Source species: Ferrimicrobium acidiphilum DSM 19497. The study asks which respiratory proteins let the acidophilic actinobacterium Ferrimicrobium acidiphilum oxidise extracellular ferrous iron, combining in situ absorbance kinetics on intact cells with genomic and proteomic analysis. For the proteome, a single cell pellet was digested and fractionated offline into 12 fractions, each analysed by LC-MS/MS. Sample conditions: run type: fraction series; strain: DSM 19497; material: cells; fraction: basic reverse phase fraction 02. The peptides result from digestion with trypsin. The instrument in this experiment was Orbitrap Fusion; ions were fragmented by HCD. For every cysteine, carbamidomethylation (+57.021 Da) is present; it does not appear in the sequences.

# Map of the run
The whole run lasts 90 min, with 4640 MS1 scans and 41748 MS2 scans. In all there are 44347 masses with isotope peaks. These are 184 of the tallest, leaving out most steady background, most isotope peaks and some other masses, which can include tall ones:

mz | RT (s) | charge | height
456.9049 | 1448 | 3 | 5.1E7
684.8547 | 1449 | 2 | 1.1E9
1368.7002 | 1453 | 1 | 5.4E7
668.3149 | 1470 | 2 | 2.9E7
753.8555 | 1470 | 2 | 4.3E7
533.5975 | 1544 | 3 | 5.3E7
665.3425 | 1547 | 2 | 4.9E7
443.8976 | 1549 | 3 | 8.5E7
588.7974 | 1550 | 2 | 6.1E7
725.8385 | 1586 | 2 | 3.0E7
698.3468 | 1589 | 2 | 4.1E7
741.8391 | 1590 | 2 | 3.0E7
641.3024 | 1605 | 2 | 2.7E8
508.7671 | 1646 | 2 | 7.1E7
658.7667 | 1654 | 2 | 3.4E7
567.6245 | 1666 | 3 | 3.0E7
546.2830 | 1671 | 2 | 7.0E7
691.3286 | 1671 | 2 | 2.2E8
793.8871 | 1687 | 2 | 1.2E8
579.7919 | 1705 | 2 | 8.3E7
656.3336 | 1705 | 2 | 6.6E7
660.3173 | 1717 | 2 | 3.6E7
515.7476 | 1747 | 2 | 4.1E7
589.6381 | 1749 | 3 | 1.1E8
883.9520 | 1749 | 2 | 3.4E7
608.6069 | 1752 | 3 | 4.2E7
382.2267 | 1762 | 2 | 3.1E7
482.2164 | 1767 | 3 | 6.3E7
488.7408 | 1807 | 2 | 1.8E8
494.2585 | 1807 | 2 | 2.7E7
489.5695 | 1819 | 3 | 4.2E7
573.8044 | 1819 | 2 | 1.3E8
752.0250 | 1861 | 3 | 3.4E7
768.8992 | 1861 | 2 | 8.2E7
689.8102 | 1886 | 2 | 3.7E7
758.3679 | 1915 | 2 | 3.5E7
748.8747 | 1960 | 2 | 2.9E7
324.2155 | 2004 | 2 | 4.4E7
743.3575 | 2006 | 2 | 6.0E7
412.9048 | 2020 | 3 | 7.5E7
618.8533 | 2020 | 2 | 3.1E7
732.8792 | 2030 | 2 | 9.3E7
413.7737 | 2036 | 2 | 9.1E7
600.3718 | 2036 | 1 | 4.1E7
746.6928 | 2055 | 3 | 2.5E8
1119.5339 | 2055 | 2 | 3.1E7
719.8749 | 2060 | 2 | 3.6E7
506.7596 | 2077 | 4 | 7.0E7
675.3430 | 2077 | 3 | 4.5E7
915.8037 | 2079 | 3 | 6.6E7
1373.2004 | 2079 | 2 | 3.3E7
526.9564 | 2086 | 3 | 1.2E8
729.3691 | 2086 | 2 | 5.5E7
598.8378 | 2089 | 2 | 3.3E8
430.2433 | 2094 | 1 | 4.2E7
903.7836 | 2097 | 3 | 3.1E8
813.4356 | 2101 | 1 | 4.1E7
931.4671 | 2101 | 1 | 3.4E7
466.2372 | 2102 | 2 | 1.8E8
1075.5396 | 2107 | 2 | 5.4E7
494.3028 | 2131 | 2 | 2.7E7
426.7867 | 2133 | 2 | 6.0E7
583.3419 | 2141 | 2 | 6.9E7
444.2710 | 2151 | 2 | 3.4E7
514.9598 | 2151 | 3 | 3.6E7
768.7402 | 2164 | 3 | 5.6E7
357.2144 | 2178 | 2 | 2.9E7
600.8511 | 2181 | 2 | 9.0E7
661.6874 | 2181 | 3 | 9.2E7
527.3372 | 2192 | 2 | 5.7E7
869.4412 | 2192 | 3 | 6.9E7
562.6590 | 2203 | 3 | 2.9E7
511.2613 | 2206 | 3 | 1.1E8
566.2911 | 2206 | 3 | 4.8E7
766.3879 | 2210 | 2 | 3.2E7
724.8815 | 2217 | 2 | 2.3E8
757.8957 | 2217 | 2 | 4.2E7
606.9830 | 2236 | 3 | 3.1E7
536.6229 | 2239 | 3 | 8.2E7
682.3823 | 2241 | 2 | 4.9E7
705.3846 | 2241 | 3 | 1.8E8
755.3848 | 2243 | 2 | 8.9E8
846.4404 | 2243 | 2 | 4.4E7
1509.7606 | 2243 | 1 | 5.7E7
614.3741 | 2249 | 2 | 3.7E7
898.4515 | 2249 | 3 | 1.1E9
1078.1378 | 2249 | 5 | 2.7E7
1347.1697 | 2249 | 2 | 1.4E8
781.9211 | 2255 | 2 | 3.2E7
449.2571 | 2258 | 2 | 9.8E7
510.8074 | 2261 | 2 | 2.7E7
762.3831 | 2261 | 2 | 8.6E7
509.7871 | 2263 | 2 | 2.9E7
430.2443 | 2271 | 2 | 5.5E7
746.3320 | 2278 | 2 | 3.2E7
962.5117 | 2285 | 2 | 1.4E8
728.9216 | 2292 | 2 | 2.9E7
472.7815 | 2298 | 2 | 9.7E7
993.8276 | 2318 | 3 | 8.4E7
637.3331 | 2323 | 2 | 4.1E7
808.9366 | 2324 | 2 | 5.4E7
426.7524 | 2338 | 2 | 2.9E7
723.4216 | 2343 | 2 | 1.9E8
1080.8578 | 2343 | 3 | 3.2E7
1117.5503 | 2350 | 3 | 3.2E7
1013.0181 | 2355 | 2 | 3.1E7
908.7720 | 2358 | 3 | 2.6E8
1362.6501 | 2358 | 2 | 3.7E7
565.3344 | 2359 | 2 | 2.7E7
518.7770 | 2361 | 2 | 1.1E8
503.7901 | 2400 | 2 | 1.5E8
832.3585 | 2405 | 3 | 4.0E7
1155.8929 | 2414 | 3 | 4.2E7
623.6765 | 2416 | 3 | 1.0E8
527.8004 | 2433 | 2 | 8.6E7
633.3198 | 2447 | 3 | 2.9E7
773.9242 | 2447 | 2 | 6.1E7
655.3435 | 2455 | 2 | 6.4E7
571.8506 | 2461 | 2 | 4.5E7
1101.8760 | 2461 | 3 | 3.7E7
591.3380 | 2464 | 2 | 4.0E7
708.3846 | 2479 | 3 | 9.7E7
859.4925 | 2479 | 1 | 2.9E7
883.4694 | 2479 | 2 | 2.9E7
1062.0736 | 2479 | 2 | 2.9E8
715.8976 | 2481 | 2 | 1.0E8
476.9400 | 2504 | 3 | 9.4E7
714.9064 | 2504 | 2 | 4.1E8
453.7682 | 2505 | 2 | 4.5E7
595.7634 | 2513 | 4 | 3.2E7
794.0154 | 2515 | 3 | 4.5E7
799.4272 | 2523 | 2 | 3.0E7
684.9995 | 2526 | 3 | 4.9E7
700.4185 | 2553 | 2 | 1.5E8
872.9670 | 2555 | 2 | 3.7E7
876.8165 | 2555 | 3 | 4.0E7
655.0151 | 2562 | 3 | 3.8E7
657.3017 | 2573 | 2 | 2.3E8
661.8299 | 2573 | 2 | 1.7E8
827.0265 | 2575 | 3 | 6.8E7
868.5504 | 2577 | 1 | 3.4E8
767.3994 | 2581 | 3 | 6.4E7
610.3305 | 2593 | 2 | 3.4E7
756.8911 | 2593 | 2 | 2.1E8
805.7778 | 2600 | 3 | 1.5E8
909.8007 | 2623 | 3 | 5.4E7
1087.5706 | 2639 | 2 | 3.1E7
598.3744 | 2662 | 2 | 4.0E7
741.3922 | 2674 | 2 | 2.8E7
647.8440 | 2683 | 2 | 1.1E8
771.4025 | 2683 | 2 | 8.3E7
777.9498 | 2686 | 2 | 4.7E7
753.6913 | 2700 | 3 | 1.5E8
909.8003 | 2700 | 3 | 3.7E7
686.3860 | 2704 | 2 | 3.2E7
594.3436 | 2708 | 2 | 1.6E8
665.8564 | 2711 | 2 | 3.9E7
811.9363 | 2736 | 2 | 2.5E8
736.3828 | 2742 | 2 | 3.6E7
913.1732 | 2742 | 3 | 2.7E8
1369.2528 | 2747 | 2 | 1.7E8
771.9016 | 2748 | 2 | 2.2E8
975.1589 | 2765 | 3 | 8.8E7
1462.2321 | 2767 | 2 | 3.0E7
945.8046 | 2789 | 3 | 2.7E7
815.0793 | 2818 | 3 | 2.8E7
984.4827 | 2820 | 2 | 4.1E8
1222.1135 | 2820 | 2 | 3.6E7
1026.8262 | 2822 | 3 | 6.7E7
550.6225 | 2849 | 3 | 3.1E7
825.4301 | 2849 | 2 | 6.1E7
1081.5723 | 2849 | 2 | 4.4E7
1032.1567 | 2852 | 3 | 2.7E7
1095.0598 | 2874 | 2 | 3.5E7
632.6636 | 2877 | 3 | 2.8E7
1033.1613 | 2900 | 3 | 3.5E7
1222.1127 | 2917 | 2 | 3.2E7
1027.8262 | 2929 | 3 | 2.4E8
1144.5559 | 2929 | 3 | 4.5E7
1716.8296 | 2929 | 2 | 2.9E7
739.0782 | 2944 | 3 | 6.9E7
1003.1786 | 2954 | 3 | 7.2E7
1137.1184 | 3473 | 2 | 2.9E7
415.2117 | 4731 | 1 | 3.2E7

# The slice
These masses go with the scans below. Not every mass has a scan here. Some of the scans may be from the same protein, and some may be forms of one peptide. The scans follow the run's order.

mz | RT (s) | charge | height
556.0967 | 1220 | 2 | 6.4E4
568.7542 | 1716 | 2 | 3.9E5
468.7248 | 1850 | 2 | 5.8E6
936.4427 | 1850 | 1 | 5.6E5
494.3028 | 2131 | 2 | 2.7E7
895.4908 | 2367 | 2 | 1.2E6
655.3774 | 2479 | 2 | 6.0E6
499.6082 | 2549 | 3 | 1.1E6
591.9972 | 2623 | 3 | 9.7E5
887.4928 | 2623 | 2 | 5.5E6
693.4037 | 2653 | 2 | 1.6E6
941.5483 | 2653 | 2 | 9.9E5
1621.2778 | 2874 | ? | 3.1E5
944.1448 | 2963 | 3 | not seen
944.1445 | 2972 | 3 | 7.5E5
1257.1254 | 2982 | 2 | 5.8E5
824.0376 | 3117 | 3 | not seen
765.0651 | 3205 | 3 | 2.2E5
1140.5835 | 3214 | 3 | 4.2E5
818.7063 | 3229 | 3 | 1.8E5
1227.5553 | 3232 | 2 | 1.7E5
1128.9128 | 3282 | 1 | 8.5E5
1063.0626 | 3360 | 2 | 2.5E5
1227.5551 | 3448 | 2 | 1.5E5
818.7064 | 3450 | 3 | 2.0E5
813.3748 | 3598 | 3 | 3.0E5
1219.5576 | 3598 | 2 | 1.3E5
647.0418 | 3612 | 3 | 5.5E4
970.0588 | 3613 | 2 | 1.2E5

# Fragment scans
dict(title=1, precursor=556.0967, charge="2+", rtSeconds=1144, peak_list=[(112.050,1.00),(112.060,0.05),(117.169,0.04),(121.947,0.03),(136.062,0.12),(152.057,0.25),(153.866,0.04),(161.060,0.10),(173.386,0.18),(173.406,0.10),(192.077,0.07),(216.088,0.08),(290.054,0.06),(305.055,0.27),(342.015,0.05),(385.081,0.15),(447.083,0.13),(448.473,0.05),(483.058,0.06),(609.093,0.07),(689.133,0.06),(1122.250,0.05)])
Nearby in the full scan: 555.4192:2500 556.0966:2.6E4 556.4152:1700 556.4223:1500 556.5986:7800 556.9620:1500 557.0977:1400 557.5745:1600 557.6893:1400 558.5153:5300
Sequence: no peptide assigned

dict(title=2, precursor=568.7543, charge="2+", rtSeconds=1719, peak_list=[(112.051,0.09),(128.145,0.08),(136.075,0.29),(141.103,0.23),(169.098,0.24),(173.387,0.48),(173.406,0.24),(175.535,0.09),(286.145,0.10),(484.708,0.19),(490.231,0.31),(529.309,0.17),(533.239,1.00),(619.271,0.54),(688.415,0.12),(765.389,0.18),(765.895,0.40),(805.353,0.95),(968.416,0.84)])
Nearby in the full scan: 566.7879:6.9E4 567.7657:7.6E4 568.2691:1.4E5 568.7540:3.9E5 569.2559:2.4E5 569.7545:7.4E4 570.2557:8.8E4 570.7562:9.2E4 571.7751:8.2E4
Sequence: APYWEGQ(deam)ER, 95%
Fragment annotation: y4 490.231, y5 619.271, y6 805.353, y7 968.416, y7²⁺ 484.708, y8²⁺ 533.239, b2 169.098, a2 141.103, imm. Y 136.075

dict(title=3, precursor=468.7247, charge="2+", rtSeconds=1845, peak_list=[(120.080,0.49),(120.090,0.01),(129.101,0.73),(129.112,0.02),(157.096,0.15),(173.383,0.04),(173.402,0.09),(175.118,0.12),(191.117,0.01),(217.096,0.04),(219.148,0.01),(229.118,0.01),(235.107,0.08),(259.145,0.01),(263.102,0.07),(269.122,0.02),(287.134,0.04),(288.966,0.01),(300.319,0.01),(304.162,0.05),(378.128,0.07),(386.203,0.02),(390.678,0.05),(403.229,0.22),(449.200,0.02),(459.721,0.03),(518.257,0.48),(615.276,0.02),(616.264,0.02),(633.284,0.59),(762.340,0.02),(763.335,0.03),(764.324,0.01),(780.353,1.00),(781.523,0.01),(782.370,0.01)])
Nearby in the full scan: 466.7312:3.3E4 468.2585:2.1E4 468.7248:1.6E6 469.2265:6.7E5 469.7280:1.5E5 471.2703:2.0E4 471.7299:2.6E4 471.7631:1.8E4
Sequence: GVFDDVER, 99%
Fragment annotation: y1 175.118, y3 403.229, y4 518.257, y6 780.353, y6²⁺ 390.678, b2 157.096, b3 304.162, b6 633.284, b7 762.340, y2-NH3 287.134, y3-NH3 386.203, y5-NH3 616.264, y6-NH3 763.335, b6-H2O 615.276, a2 129.101, p-H2O²⁺ 459.721, VE internal 229.118, FD-CO internal 235.107, FD internal 263.102, FDD internal 378.128, imm. F 120.080, imm. R 129.112

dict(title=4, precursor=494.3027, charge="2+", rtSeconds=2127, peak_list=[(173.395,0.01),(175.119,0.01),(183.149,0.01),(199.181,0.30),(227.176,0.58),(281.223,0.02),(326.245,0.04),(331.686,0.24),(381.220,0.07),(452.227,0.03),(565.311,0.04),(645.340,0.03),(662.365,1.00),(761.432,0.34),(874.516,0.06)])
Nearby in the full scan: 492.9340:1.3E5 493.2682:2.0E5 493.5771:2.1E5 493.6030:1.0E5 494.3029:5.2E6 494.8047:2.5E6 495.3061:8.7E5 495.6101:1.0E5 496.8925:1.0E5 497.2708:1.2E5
Sequence: ILVPINYR, 99%
Fragment annotation: y1 175.119, y3 452.227, y4 565.311, y5 662.365, y5²⁺ 331.686, y6 761.432, y6²⁺ 381.220, y7 874.516, b2 227.176, b3 326.245, y5-NH3 645.340, a2 199.181

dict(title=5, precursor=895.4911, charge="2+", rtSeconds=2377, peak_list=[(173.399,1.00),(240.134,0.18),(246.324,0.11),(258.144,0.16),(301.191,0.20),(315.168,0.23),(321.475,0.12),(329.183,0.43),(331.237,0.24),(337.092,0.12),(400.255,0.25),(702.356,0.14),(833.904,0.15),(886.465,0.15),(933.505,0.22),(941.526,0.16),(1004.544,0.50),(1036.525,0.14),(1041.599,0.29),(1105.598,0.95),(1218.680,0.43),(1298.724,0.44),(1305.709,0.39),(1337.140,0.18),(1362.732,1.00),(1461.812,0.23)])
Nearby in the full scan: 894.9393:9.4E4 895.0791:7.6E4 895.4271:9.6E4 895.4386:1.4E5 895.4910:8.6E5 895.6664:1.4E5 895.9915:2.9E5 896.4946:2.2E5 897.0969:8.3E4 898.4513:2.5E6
Sequence: LSGAVGSLTAM(ox)DLGAVAIK, 99%
Fragment annotation: y3 331.237, y9 933.505, y10 1004.544, y11 1105.598, y12 1218.680, y13 1305.709, y14 1362.732, y15 1461.812, b3 258.144, b4 329.183, y11-CH4SO 1041.599, b3-H2O 240.134, SGAV internal 315.168

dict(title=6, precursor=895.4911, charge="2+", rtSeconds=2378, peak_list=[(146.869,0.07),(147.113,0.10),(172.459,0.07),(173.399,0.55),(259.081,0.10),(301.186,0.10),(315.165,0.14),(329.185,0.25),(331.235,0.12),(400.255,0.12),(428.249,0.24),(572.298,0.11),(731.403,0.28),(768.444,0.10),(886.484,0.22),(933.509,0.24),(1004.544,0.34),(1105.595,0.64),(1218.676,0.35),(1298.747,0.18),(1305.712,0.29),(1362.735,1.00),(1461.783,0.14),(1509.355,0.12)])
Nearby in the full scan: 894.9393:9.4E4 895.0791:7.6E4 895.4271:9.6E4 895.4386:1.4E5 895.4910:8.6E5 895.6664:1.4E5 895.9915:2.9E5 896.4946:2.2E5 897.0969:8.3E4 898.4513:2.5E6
The same precursor as scan 5 and at about the same time. Shared peaks include that scan's y3, y9, y10, y11, y12, y13, y14 and y15.
Sequence: LSGAVGSLTAM(ox)DLGAVAIK, 99%
Fragment annotation: y1 147.113, y3 331.235, y9 933.509, y10 1004.544, y11 1105.595, y12 1218.676, y13 1305.712, y14 1362.735, y15 1461.783, y15²⁺ 731.403, b4 329.185, b5 428.249, b7 572.298, a4 301.186, a5 400.255, p-H2O²⁺ 886.484, SGAV internal 315.165

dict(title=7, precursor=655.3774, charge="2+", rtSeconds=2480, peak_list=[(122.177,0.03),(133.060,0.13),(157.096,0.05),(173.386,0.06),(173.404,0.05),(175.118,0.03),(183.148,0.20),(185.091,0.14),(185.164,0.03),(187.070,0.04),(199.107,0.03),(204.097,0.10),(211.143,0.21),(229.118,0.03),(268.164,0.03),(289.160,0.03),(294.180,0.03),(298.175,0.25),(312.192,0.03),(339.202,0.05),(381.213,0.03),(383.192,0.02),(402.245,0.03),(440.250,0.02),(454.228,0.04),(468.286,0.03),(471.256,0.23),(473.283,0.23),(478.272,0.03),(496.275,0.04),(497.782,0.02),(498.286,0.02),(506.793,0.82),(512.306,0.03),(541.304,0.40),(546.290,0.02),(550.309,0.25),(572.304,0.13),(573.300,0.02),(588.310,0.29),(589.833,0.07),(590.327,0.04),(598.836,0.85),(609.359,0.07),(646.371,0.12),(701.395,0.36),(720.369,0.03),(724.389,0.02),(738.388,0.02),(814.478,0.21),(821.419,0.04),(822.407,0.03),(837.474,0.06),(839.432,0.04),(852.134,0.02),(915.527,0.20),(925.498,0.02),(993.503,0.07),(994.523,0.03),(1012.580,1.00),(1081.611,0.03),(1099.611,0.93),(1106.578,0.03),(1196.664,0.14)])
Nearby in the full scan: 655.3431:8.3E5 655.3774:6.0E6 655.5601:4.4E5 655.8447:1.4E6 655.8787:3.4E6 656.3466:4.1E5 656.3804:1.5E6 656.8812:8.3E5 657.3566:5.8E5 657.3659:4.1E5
Sequence: LPSPTLLDALNR, 99%
Fragment annotation: y1 175.118, y2 289.160, y3 402.245, y4 473.283, y5 588.310, y6 701.395, y7 814.478, y8 915.527, y9 1012.580, y9²⁺ 506.793, y10 1099.611, y10²⁺ 550.309, y11 1196.664, y11²⁺ 598.836, b2 211.143, b3 298.175, b5 496.275, b6 609.359, b8 837.474, y9-H2O²⁺ 497.782, y10-H2O²⁺ 541.304, y11-H2O²⁺ 589.833, y11-NH3²⁺ 590.327, a2 183.148, p-H2O²⁺ 646.371, PS-CO internal 157.096, PS internal 185.091, DA internal 187.070, PT internal 199.107, LD internal 229.118, PTL-H2O internal 294.180, PTL internal 312.192, PSPT internal 383.192, y9-H2O²⁺ iso1 498.286
Likely also present: VLSQYFTPGLAN, 2+, precursor 655.34. Ions: y1 133.060, y2 204.097, y5 471.256, y6 572.304, b7 839.432, b9 993.503

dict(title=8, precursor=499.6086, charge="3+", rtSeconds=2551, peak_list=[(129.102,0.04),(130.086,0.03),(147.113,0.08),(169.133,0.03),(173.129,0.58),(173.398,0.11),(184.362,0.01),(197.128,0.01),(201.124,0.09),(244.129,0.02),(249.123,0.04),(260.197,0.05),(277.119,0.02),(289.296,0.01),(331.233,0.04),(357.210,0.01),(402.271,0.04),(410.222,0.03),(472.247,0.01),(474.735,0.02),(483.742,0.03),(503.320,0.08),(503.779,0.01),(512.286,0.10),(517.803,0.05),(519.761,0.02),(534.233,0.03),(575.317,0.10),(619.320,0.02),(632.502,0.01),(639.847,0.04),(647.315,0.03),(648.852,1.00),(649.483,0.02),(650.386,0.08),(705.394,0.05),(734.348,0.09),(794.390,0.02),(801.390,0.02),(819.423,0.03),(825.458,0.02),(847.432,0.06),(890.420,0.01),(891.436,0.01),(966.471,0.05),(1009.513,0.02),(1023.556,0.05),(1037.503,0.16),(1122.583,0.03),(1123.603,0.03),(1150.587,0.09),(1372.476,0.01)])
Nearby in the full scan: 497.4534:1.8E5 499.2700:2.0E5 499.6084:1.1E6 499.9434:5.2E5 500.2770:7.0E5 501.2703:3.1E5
Sequence: SLFDRDIFTAAIK, 99%
Fragment annotation: y1 147.113, y2 260.197, y3 331.233, y4 402.271, y5 503.320, y6 650.386, y9²⁺ 517.803, y10²⁺ 575.317, y11²⁺ 648.852, y12²⁺ 705.394, b2 201.124, b5 619.320, b6 734.348, b7 847.432, y1-H2O 129.102, y1-NH3 130.086, y11-H2O²⁺ 639.847, a2 173.129, TAA internal 244.129, FT internal 249.123, FDRD internal 534.233

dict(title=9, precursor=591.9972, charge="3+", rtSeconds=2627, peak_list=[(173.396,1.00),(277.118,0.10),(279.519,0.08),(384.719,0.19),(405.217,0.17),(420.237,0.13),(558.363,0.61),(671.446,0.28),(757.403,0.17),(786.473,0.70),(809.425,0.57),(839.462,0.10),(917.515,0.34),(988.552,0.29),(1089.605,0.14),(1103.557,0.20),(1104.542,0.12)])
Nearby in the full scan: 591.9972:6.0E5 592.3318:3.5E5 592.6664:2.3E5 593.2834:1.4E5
Relative to scan 5, this peptide measures about 16.00 Da lighter. Shifted by that mass: that scan's y9 to 917.515, y10 to 988.552, y11 to 1089.605.
Sequence: LSGAVGSLTAMDLGAVAIK, 90%
Fragment annotation: y6 558.363, y7 671.446, y8 786.473, y9 917.515, y10 988.552, y11 1089.605, b10-H2O 839.462

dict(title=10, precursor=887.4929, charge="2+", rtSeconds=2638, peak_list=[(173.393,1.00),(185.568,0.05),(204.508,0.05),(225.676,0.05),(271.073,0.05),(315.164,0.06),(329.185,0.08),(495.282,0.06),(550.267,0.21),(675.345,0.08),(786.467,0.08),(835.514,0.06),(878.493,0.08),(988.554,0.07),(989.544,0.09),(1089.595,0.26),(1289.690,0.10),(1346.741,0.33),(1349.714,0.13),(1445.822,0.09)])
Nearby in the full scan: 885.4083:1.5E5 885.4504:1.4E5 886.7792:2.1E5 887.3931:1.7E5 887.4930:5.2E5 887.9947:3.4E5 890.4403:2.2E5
Same neutral mass as scan 9, at another charge and at about the same time. Shared peaks include that scan's y8, y10 and y11.
Sequence: LSGAVGSLTAMDLGAVAIK, 90%
Fragment annotation: y8 786.467, y10 988.554, y11 1089.595, y13 1289.690, y14 1346.741, y15 1445.822, b4 329.185, p-H2O²⁺ 878.493

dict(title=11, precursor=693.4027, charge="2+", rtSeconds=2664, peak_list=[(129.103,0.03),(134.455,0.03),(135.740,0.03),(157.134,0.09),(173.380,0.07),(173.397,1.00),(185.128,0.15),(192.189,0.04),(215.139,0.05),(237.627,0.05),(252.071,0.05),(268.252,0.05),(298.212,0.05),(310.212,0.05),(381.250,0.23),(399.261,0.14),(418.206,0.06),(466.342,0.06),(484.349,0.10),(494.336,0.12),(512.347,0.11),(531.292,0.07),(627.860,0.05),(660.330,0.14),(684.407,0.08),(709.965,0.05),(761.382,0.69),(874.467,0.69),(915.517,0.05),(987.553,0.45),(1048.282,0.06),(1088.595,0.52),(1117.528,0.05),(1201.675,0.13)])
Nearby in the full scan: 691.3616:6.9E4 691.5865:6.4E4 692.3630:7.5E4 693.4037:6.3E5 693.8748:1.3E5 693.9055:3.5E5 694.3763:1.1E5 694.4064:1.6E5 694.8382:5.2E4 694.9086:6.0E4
Sequence: LALTLITELNER, 99%
Fragment annotation: y3 418.206, y4 531.292, y5 660.330, y6 761.382, y7 874.467, y8 987.553, y9 1088.595, y10 1201.675, b2 185.128, b3 298.212, b4 399.261, b5 512.347, y11-H2O²⁺ 627.860, b4-H2O 381.250, b5-H2O 494.336, a2 157.134, a5 484.349, p-H2O²⁺ 684.407, LT internal 215.139

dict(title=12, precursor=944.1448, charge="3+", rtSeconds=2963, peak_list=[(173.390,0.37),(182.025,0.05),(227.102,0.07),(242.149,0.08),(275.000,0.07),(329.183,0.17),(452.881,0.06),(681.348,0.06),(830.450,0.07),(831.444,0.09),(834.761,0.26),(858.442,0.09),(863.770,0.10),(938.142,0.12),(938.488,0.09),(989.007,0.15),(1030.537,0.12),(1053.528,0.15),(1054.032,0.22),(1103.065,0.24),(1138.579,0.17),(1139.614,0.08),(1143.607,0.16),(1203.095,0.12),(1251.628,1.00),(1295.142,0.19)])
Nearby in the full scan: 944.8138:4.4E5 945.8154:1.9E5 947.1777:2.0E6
Sequence: AGLSPEAVEYVFMGHVLQ(deam)AGQGQITAR, 60%; AGLSPEAVEYVFMGHVLQAGQGQ(deam)ITAR, 15%; AGLSPEAVEYVFMGHVLQAGQ(deam)GQITAR, 10%
Fragment annotation, taking the likeliest candidate: y8 830.450, y10 1030.537, y11 1143.607, y18²⁺ 989.007, y19²⁺ 1053.528, y20²⁺ 1103.065, y21²⁺ 1138.579, y22²⁺ 1203.095, y23²⁺ 1251.628, y24²⁺ 1295.142, y24³⁺ 863.770, b3 242.149, b4 329.183, p-H2O³⁺ 938.142, PE internal 227.102, y19²⁺ iso1 1054.032

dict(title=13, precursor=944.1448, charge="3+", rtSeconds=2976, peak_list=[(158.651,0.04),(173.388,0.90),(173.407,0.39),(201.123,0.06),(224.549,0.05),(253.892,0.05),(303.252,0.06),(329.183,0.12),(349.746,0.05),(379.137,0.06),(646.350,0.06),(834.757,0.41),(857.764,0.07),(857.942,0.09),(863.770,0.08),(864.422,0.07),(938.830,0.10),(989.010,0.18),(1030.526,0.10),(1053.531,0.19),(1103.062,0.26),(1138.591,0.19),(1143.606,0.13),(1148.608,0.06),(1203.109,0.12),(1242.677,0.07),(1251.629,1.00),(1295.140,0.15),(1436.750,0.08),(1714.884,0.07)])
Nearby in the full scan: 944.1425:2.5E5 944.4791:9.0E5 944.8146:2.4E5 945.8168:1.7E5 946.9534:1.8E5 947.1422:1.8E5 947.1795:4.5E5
Sequence: AGLSPEAVEYVFMGHVLQAGQGQ(deam)ITAR, 80%; AGLSPEAVEYVFMGHVLQ(deam)AGQGQITAR, 5%; AGLSPEAVEYVFMGHVLQAGQ(deam)GQITAR, 5%
Fragment annotation, taking the likeliest candidate: y6 646.350, y10 1030.526, y11 1143.606, y12 1242.677, y14 1436.750, y16 1714.884, y16²⁺ 857.942, y18²⁺ 989.010, y19²⁺ 1053.531, y20²⁺ 1103.062, y21²⁺ 1138.591, y22²⁺ 1203.109, y23²⁺ 1251.629, y24²⁺ 1295.140, y24³⁺ 863.770, b4 329.183, LS internal 201.123

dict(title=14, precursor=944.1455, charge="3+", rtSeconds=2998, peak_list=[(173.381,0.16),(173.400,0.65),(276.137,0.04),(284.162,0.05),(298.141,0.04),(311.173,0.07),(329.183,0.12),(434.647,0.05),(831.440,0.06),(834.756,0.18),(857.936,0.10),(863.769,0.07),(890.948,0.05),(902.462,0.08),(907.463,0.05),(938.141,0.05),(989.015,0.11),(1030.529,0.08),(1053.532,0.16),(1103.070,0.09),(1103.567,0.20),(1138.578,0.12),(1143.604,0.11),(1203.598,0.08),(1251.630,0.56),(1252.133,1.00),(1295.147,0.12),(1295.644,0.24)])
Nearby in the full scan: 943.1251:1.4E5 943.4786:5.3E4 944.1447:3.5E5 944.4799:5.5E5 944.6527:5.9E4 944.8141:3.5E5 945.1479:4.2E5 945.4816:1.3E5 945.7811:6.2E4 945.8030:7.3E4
Sequence: AGLSPEAVEYVFMGHVLQAGQGQ(deam)ITAR, 45%; AGLSPEAVEYVFMGHVLQAGQ(deam)GQITAR, 35%
Fragment annotation, taking the likeliest candidate: y8 831.440, y9 902.462, y10 1030.529, y11 1143.604, y16²⁺ 857.936, y17²⁺ 907.463, y18²⁺ 989.015, y19²⁺ 1053.532, y20²⁺ 1103.070, y21²⁺ 1138.578, y23²⁺ 1251.630, y24²⁺ 1295.147, y24³⁺ 863.769, b4 329.183, b4-H2O 311.173, p-H2O³⁺ 938.141, PEA internal 298.141, y20²⁺ iso1 1103.567, y23²⁺ iso1 1252.133, y24²⁺ iso1 1295.644

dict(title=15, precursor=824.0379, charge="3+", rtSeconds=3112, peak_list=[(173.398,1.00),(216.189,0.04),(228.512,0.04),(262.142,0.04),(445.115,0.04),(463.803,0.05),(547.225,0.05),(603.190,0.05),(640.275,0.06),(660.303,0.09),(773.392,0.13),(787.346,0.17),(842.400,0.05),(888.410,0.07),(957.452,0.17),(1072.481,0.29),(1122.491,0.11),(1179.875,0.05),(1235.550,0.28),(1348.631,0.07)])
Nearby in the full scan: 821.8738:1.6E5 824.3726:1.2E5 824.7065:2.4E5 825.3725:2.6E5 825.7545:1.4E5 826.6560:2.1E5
Sequence: M(ox)GDVQLIDSM(ox)LYDGLFCAFDK, 99%
Fragment annotation: y2 262.142, y5 640.275, y6 787.346, y8 957.452, y9 1072.481, y11 1348.631, b5 547.225, b6 660.303, b7 773.392, b8 888.410, b10 1122.491, b11 1235.550

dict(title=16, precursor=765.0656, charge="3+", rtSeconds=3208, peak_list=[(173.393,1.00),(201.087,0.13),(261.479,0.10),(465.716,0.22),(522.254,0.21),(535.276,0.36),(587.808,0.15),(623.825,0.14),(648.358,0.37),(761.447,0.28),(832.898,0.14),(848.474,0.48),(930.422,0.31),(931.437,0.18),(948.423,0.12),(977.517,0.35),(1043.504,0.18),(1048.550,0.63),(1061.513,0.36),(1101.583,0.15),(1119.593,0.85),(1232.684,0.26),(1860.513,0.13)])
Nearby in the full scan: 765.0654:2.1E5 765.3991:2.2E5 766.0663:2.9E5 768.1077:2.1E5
Sequence: AM(ox)LANLCASLIAAESILTTDAK, 90%
Fragment annotation: y5 535.276, y6 648.358, y7 761.447, y8 848.474, y9 977.517, y10 1048.550, y11 1119.593, y12 1232.684, b9 948.423, b10 1061.513, y11-H2O 1101.583, b9-H2O 930.422, b10-H2O 1043.504, AE internal 201.087

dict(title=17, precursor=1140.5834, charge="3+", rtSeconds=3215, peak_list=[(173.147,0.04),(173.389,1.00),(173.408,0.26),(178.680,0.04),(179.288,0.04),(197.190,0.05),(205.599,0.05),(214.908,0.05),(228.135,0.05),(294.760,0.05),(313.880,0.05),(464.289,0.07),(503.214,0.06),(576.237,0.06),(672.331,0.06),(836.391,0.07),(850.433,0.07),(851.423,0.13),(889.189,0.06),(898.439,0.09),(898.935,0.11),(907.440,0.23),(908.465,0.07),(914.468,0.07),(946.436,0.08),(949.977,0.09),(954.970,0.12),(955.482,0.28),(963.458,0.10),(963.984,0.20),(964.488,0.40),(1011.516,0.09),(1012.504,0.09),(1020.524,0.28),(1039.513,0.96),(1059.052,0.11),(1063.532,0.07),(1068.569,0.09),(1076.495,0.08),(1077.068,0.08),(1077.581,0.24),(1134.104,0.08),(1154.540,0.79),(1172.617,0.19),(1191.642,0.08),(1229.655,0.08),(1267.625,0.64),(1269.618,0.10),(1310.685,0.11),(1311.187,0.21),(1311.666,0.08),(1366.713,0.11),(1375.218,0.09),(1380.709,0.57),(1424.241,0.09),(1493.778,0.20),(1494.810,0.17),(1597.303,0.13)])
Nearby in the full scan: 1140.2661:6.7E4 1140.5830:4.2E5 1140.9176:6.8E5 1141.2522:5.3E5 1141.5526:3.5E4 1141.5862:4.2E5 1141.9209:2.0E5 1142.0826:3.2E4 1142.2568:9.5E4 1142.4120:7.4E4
Sequence: LNTDEVQYIVQHSGTQLLLIDPEYADIFGK, 90%
Fragment annotation: y4 464.289, y9 1039.513, y10 1154.540, y11 1267.625, y12 1380.709, y19²⁺ 1059.052, y21²⁺ 1172.617, y23²⁺ 1310.685, b2 228.135, b16²⁺ 907.440, b17²⁺ 963.984, b18²⁺ 1020.524, b19²⁺ 1077.068, b16-H2O²⁺ 898.439, b16-NH3²⁺ 898.935, b17-H2O²⁺ 954.970, b18-H2O²⁺ 1011.516, b17²⁺ iso1 964.488, y23²⁺ iso1 1311.187

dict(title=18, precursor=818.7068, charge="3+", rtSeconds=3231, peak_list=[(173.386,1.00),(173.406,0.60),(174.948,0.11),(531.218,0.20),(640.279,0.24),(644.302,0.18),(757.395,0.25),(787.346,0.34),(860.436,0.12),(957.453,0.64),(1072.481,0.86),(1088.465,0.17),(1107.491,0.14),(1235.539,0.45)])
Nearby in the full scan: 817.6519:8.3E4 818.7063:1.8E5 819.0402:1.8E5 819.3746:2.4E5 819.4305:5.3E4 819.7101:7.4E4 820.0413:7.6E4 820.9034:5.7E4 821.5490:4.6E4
Relative to scan 15, this peptide measures about 15.99 Da lighter. Recurring here: that scan's y5, y6, y8 and y9. Shifted by that mass: that scan's b6 to 644.302, b7 to 757.395.
Sequence: MGDVQLIDSM(ox)LYDGLFCAFDK, 90%
Fragment annotation: y5 640.279, y6 787.346, y8 957.453, y9 1072.481, y10 1235.539, b5 531.218, b6 644.302, b7 757.395, b10-H2O 1088.465

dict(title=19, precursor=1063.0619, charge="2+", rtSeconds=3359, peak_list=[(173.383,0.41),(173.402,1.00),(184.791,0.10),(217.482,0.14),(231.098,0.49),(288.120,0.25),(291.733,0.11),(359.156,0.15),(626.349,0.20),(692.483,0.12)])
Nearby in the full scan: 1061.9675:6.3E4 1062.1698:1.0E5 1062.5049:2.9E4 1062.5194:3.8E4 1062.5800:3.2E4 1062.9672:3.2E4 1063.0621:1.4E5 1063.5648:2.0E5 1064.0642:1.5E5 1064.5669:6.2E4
Sequence: AAELGLAPLAEIIGYGQVAGPD, 60%
Fragment annotation: y2 231.098, y3 288.120, y4 359.156, b7 626.349

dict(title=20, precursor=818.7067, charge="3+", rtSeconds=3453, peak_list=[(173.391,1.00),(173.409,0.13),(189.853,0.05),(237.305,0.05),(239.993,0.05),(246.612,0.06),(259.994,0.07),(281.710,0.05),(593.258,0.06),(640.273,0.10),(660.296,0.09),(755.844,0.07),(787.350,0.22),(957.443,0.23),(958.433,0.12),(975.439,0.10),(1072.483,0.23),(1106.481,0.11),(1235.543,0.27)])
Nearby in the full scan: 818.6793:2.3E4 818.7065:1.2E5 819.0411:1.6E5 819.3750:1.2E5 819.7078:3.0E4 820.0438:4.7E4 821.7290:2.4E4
The same precursor as scan 18, but 4 min later. A modification may sit on another residue here, which would move the fragments between the two sites. Recurring here: that scan's y5, y6, y8, y9 and y10.
Sequence: M(ox)GDVQLIDSMLYDGLFCAFDK, 85%
Fragment annotation: y5 640.273, y6 787.350, y8 957.443, y9 1072.483, y10 1235.543, b6 660.296, b9 975.439, b10 1106.481, b9-NH3 958.433

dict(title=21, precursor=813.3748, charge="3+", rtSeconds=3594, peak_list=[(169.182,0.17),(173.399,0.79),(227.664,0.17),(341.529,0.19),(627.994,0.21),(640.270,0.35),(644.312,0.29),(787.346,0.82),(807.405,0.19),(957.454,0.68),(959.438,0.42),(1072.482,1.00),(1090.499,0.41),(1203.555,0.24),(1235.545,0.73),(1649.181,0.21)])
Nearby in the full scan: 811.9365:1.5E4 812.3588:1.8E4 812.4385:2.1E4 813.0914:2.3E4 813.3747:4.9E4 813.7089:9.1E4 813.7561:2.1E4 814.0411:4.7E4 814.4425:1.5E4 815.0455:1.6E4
Against scan 20, this peptide measures about 16.00 Da lighter. Shared peaks include scan 20's y5, y6, y8, y9 and y10. Shifted by that mass: scan 20's b6 to 644.312, b9 to 959.438, b10 to 1090.499.
Sequence: MGDVQLIDSMLYDGLFCAFDK, 90%
Fragment annotation: y5 640.270, y6 787.346, y8 957.454, y9 1072.482, y10 1235.545, b6 644.312, b9 959.438, b10 1090.499, b11 1203.555

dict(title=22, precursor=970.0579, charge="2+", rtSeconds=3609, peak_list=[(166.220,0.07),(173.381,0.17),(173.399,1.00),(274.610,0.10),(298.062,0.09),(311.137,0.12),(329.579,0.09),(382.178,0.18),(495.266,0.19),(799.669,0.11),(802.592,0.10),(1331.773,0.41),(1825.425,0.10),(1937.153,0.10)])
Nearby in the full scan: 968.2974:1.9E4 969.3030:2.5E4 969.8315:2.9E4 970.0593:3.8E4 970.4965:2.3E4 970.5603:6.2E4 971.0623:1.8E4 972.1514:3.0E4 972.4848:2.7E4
Sequence: YFAIIPALFLAAYPQLK, 90%
Fragment annotation: y12 1331.773, b2 311.137, b3 382.178, b4 495.266

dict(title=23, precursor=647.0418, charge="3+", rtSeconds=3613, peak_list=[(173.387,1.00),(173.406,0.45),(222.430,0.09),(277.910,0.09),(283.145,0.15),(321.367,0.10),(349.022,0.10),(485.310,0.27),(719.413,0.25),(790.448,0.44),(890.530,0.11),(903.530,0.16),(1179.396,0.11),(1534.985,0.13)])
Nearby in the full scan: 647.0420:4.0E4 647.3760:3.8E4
Sequence: YFAIIPALFLAAYPQLK, 90%
Fragment annotation: y4 485.310, y6 719.413, y7 790.448, y8 903.530, a2 283.145

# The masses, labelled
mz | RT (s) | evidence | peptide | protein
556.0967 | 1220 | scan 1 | unassigned | -
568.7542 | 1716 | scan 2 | APYWEGQ(deam)ER | Long-chain-fatty-acid--CoA ligase (A0A0D8FYC7)
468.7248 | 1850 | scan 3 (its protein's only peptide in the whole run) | GVFDDVER | gloB3 (rests on one peptide)
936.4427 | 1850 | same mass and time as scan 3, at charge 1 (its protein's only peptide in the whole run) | GVFDDVER | gloB3 (rests on one peptide)
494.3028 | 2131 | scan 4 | ILVPINYR | Long-chain-fatty-acid--CoA ligase (A0A0D8FYC7)
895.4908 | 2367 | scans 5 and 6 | LSGAVGSLTAM(ox)DLGAVAIK | Probable acetyl-CoA acetyltransferase (A0A0D8FTW0)
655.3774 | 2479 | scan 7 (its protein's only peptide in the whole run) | LPSPTLLDALNR | fas6 (rests on one peptide)
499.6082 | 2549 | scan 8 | SLFDRDIFTAAIK | kdpB2
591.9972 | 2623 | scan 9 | LSGAVGSLTAMDLGAVAIK | Probable acetyl-CoA acetyltransferase (A0A0D8FTW0)
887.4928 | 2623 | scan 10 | LSGAVGSLTAMDLGAVAIK | Probable acetyl-CoA acetyltransferase (A0A0D8FTW0)
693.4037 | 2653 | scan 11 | LALTLITELNER | Probable acetyl-CoA acetyltransferase (A0A0D8FTW0)
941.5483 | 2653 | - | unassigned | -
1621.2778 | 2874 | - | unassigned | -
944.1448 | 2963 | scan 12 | AGLSPEAVEYVFMGHVLQ(deam)AGQGQITAR (site uncertain) | Probable acetyl-CoA acetyltransferase (A0A0D8FTW0)
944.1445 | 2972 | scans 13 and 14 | AGLSPEAVEYVFMGHVLQAGQGQ(deam)ITAR (site uncertain) | Probable acetyl-CoA acetyltransferase (A0A0D8FTW0)
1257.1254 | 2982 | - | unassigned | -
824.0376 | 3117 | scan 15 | M(ox)GDVQLIDSM(ox)LYDGLFCAFDK | Probable acetyl-CoA acetyltransferase (A0A0D8FTW0)
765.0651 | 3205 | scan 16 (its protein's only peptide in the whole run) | AM(ox)LANLCASLIAAESILTTDAK | rplQ (rests on one peptide)
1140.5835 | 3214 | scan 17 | LNTDEVQYIVQHSGTQLLLIDPEYADIFGK | Long-chain-fatty-acid--CoA ligase (A0A0D8FYC7)
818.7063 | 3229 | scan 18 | MGDVQLIDSM(ox)LYDGLFCAFDK | Probable acetyl-CoA acetyltransferase (A0A0D8FTW0)
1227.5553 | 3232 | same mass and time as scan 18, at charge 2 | MGDVQLIDSM(ox)LYDGLFCAFDK | Probable acetyl-CoA acetyltransferase (A0A0D8FTW0)
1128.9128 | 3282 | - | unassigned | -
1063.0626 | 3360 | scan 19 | AAELGLAPLAEIIGYGQVAGPD (uncertain) | Probable acetyl-CoA acetyltransferase (A0A0D8FTW0), if the peptide is right
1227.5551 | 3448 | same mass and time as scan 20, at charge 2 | M(ox)GDVQLIDSMLYDGLFCAFDK | Probable acetyl-CoA acetyltransferase (A0A0D8FTW0)
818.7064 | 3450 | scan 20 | M(ox)GDVQLIDSMLYDGLFCAFDK | Probable acetyl-CoA acetyltransferase (A0A0D8FTW0)
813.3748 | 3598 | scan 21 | MGDVQLIDSMLYDGLFCAFDK | Probable acetyl-CoA acetyltransferase (A0A0D8FTW0)
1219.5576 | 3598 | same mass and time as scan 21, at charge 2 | MGDVQLIDSMLYDGLFCAFDK | Probable acetyl-CoA acetyltransferase (A0A0D8FTW0)
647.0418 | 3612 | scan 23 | YFAIIPALFLAAYPQLK | kdpB2
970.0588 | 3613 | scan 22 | YFAIIPALFLAAYPQLK | kdpB2

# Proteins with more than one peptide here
- Scans 2, 4 and 17: 3 peptides of Long-chain-fatty-acid--CoA ligase (FEAC_01680, A0A0D8FYC7). These scans cover residues 87-124 and 504-512 of its 515 residues.
- Scans 5, 6, 9, 10, 11, 12, 13, 14, 15, 18, 20 and 21: 4 peptides of Probable acetyl-CoA acetyltransferase (FEAC_16510, A0A0D8FTW0). These scans cover residues 17-35, 41-67, 134-154 and 358-369 of its 393 residues. Scan 19 may belong here too.
- Scans 8, 22 and 23: 2 peptides of Potassium-transporting ATPase ATP-binding subunit (kdpB2, A0A0D8FT20). These scans cover residues 15-27 and 584-600 of its 679 residues.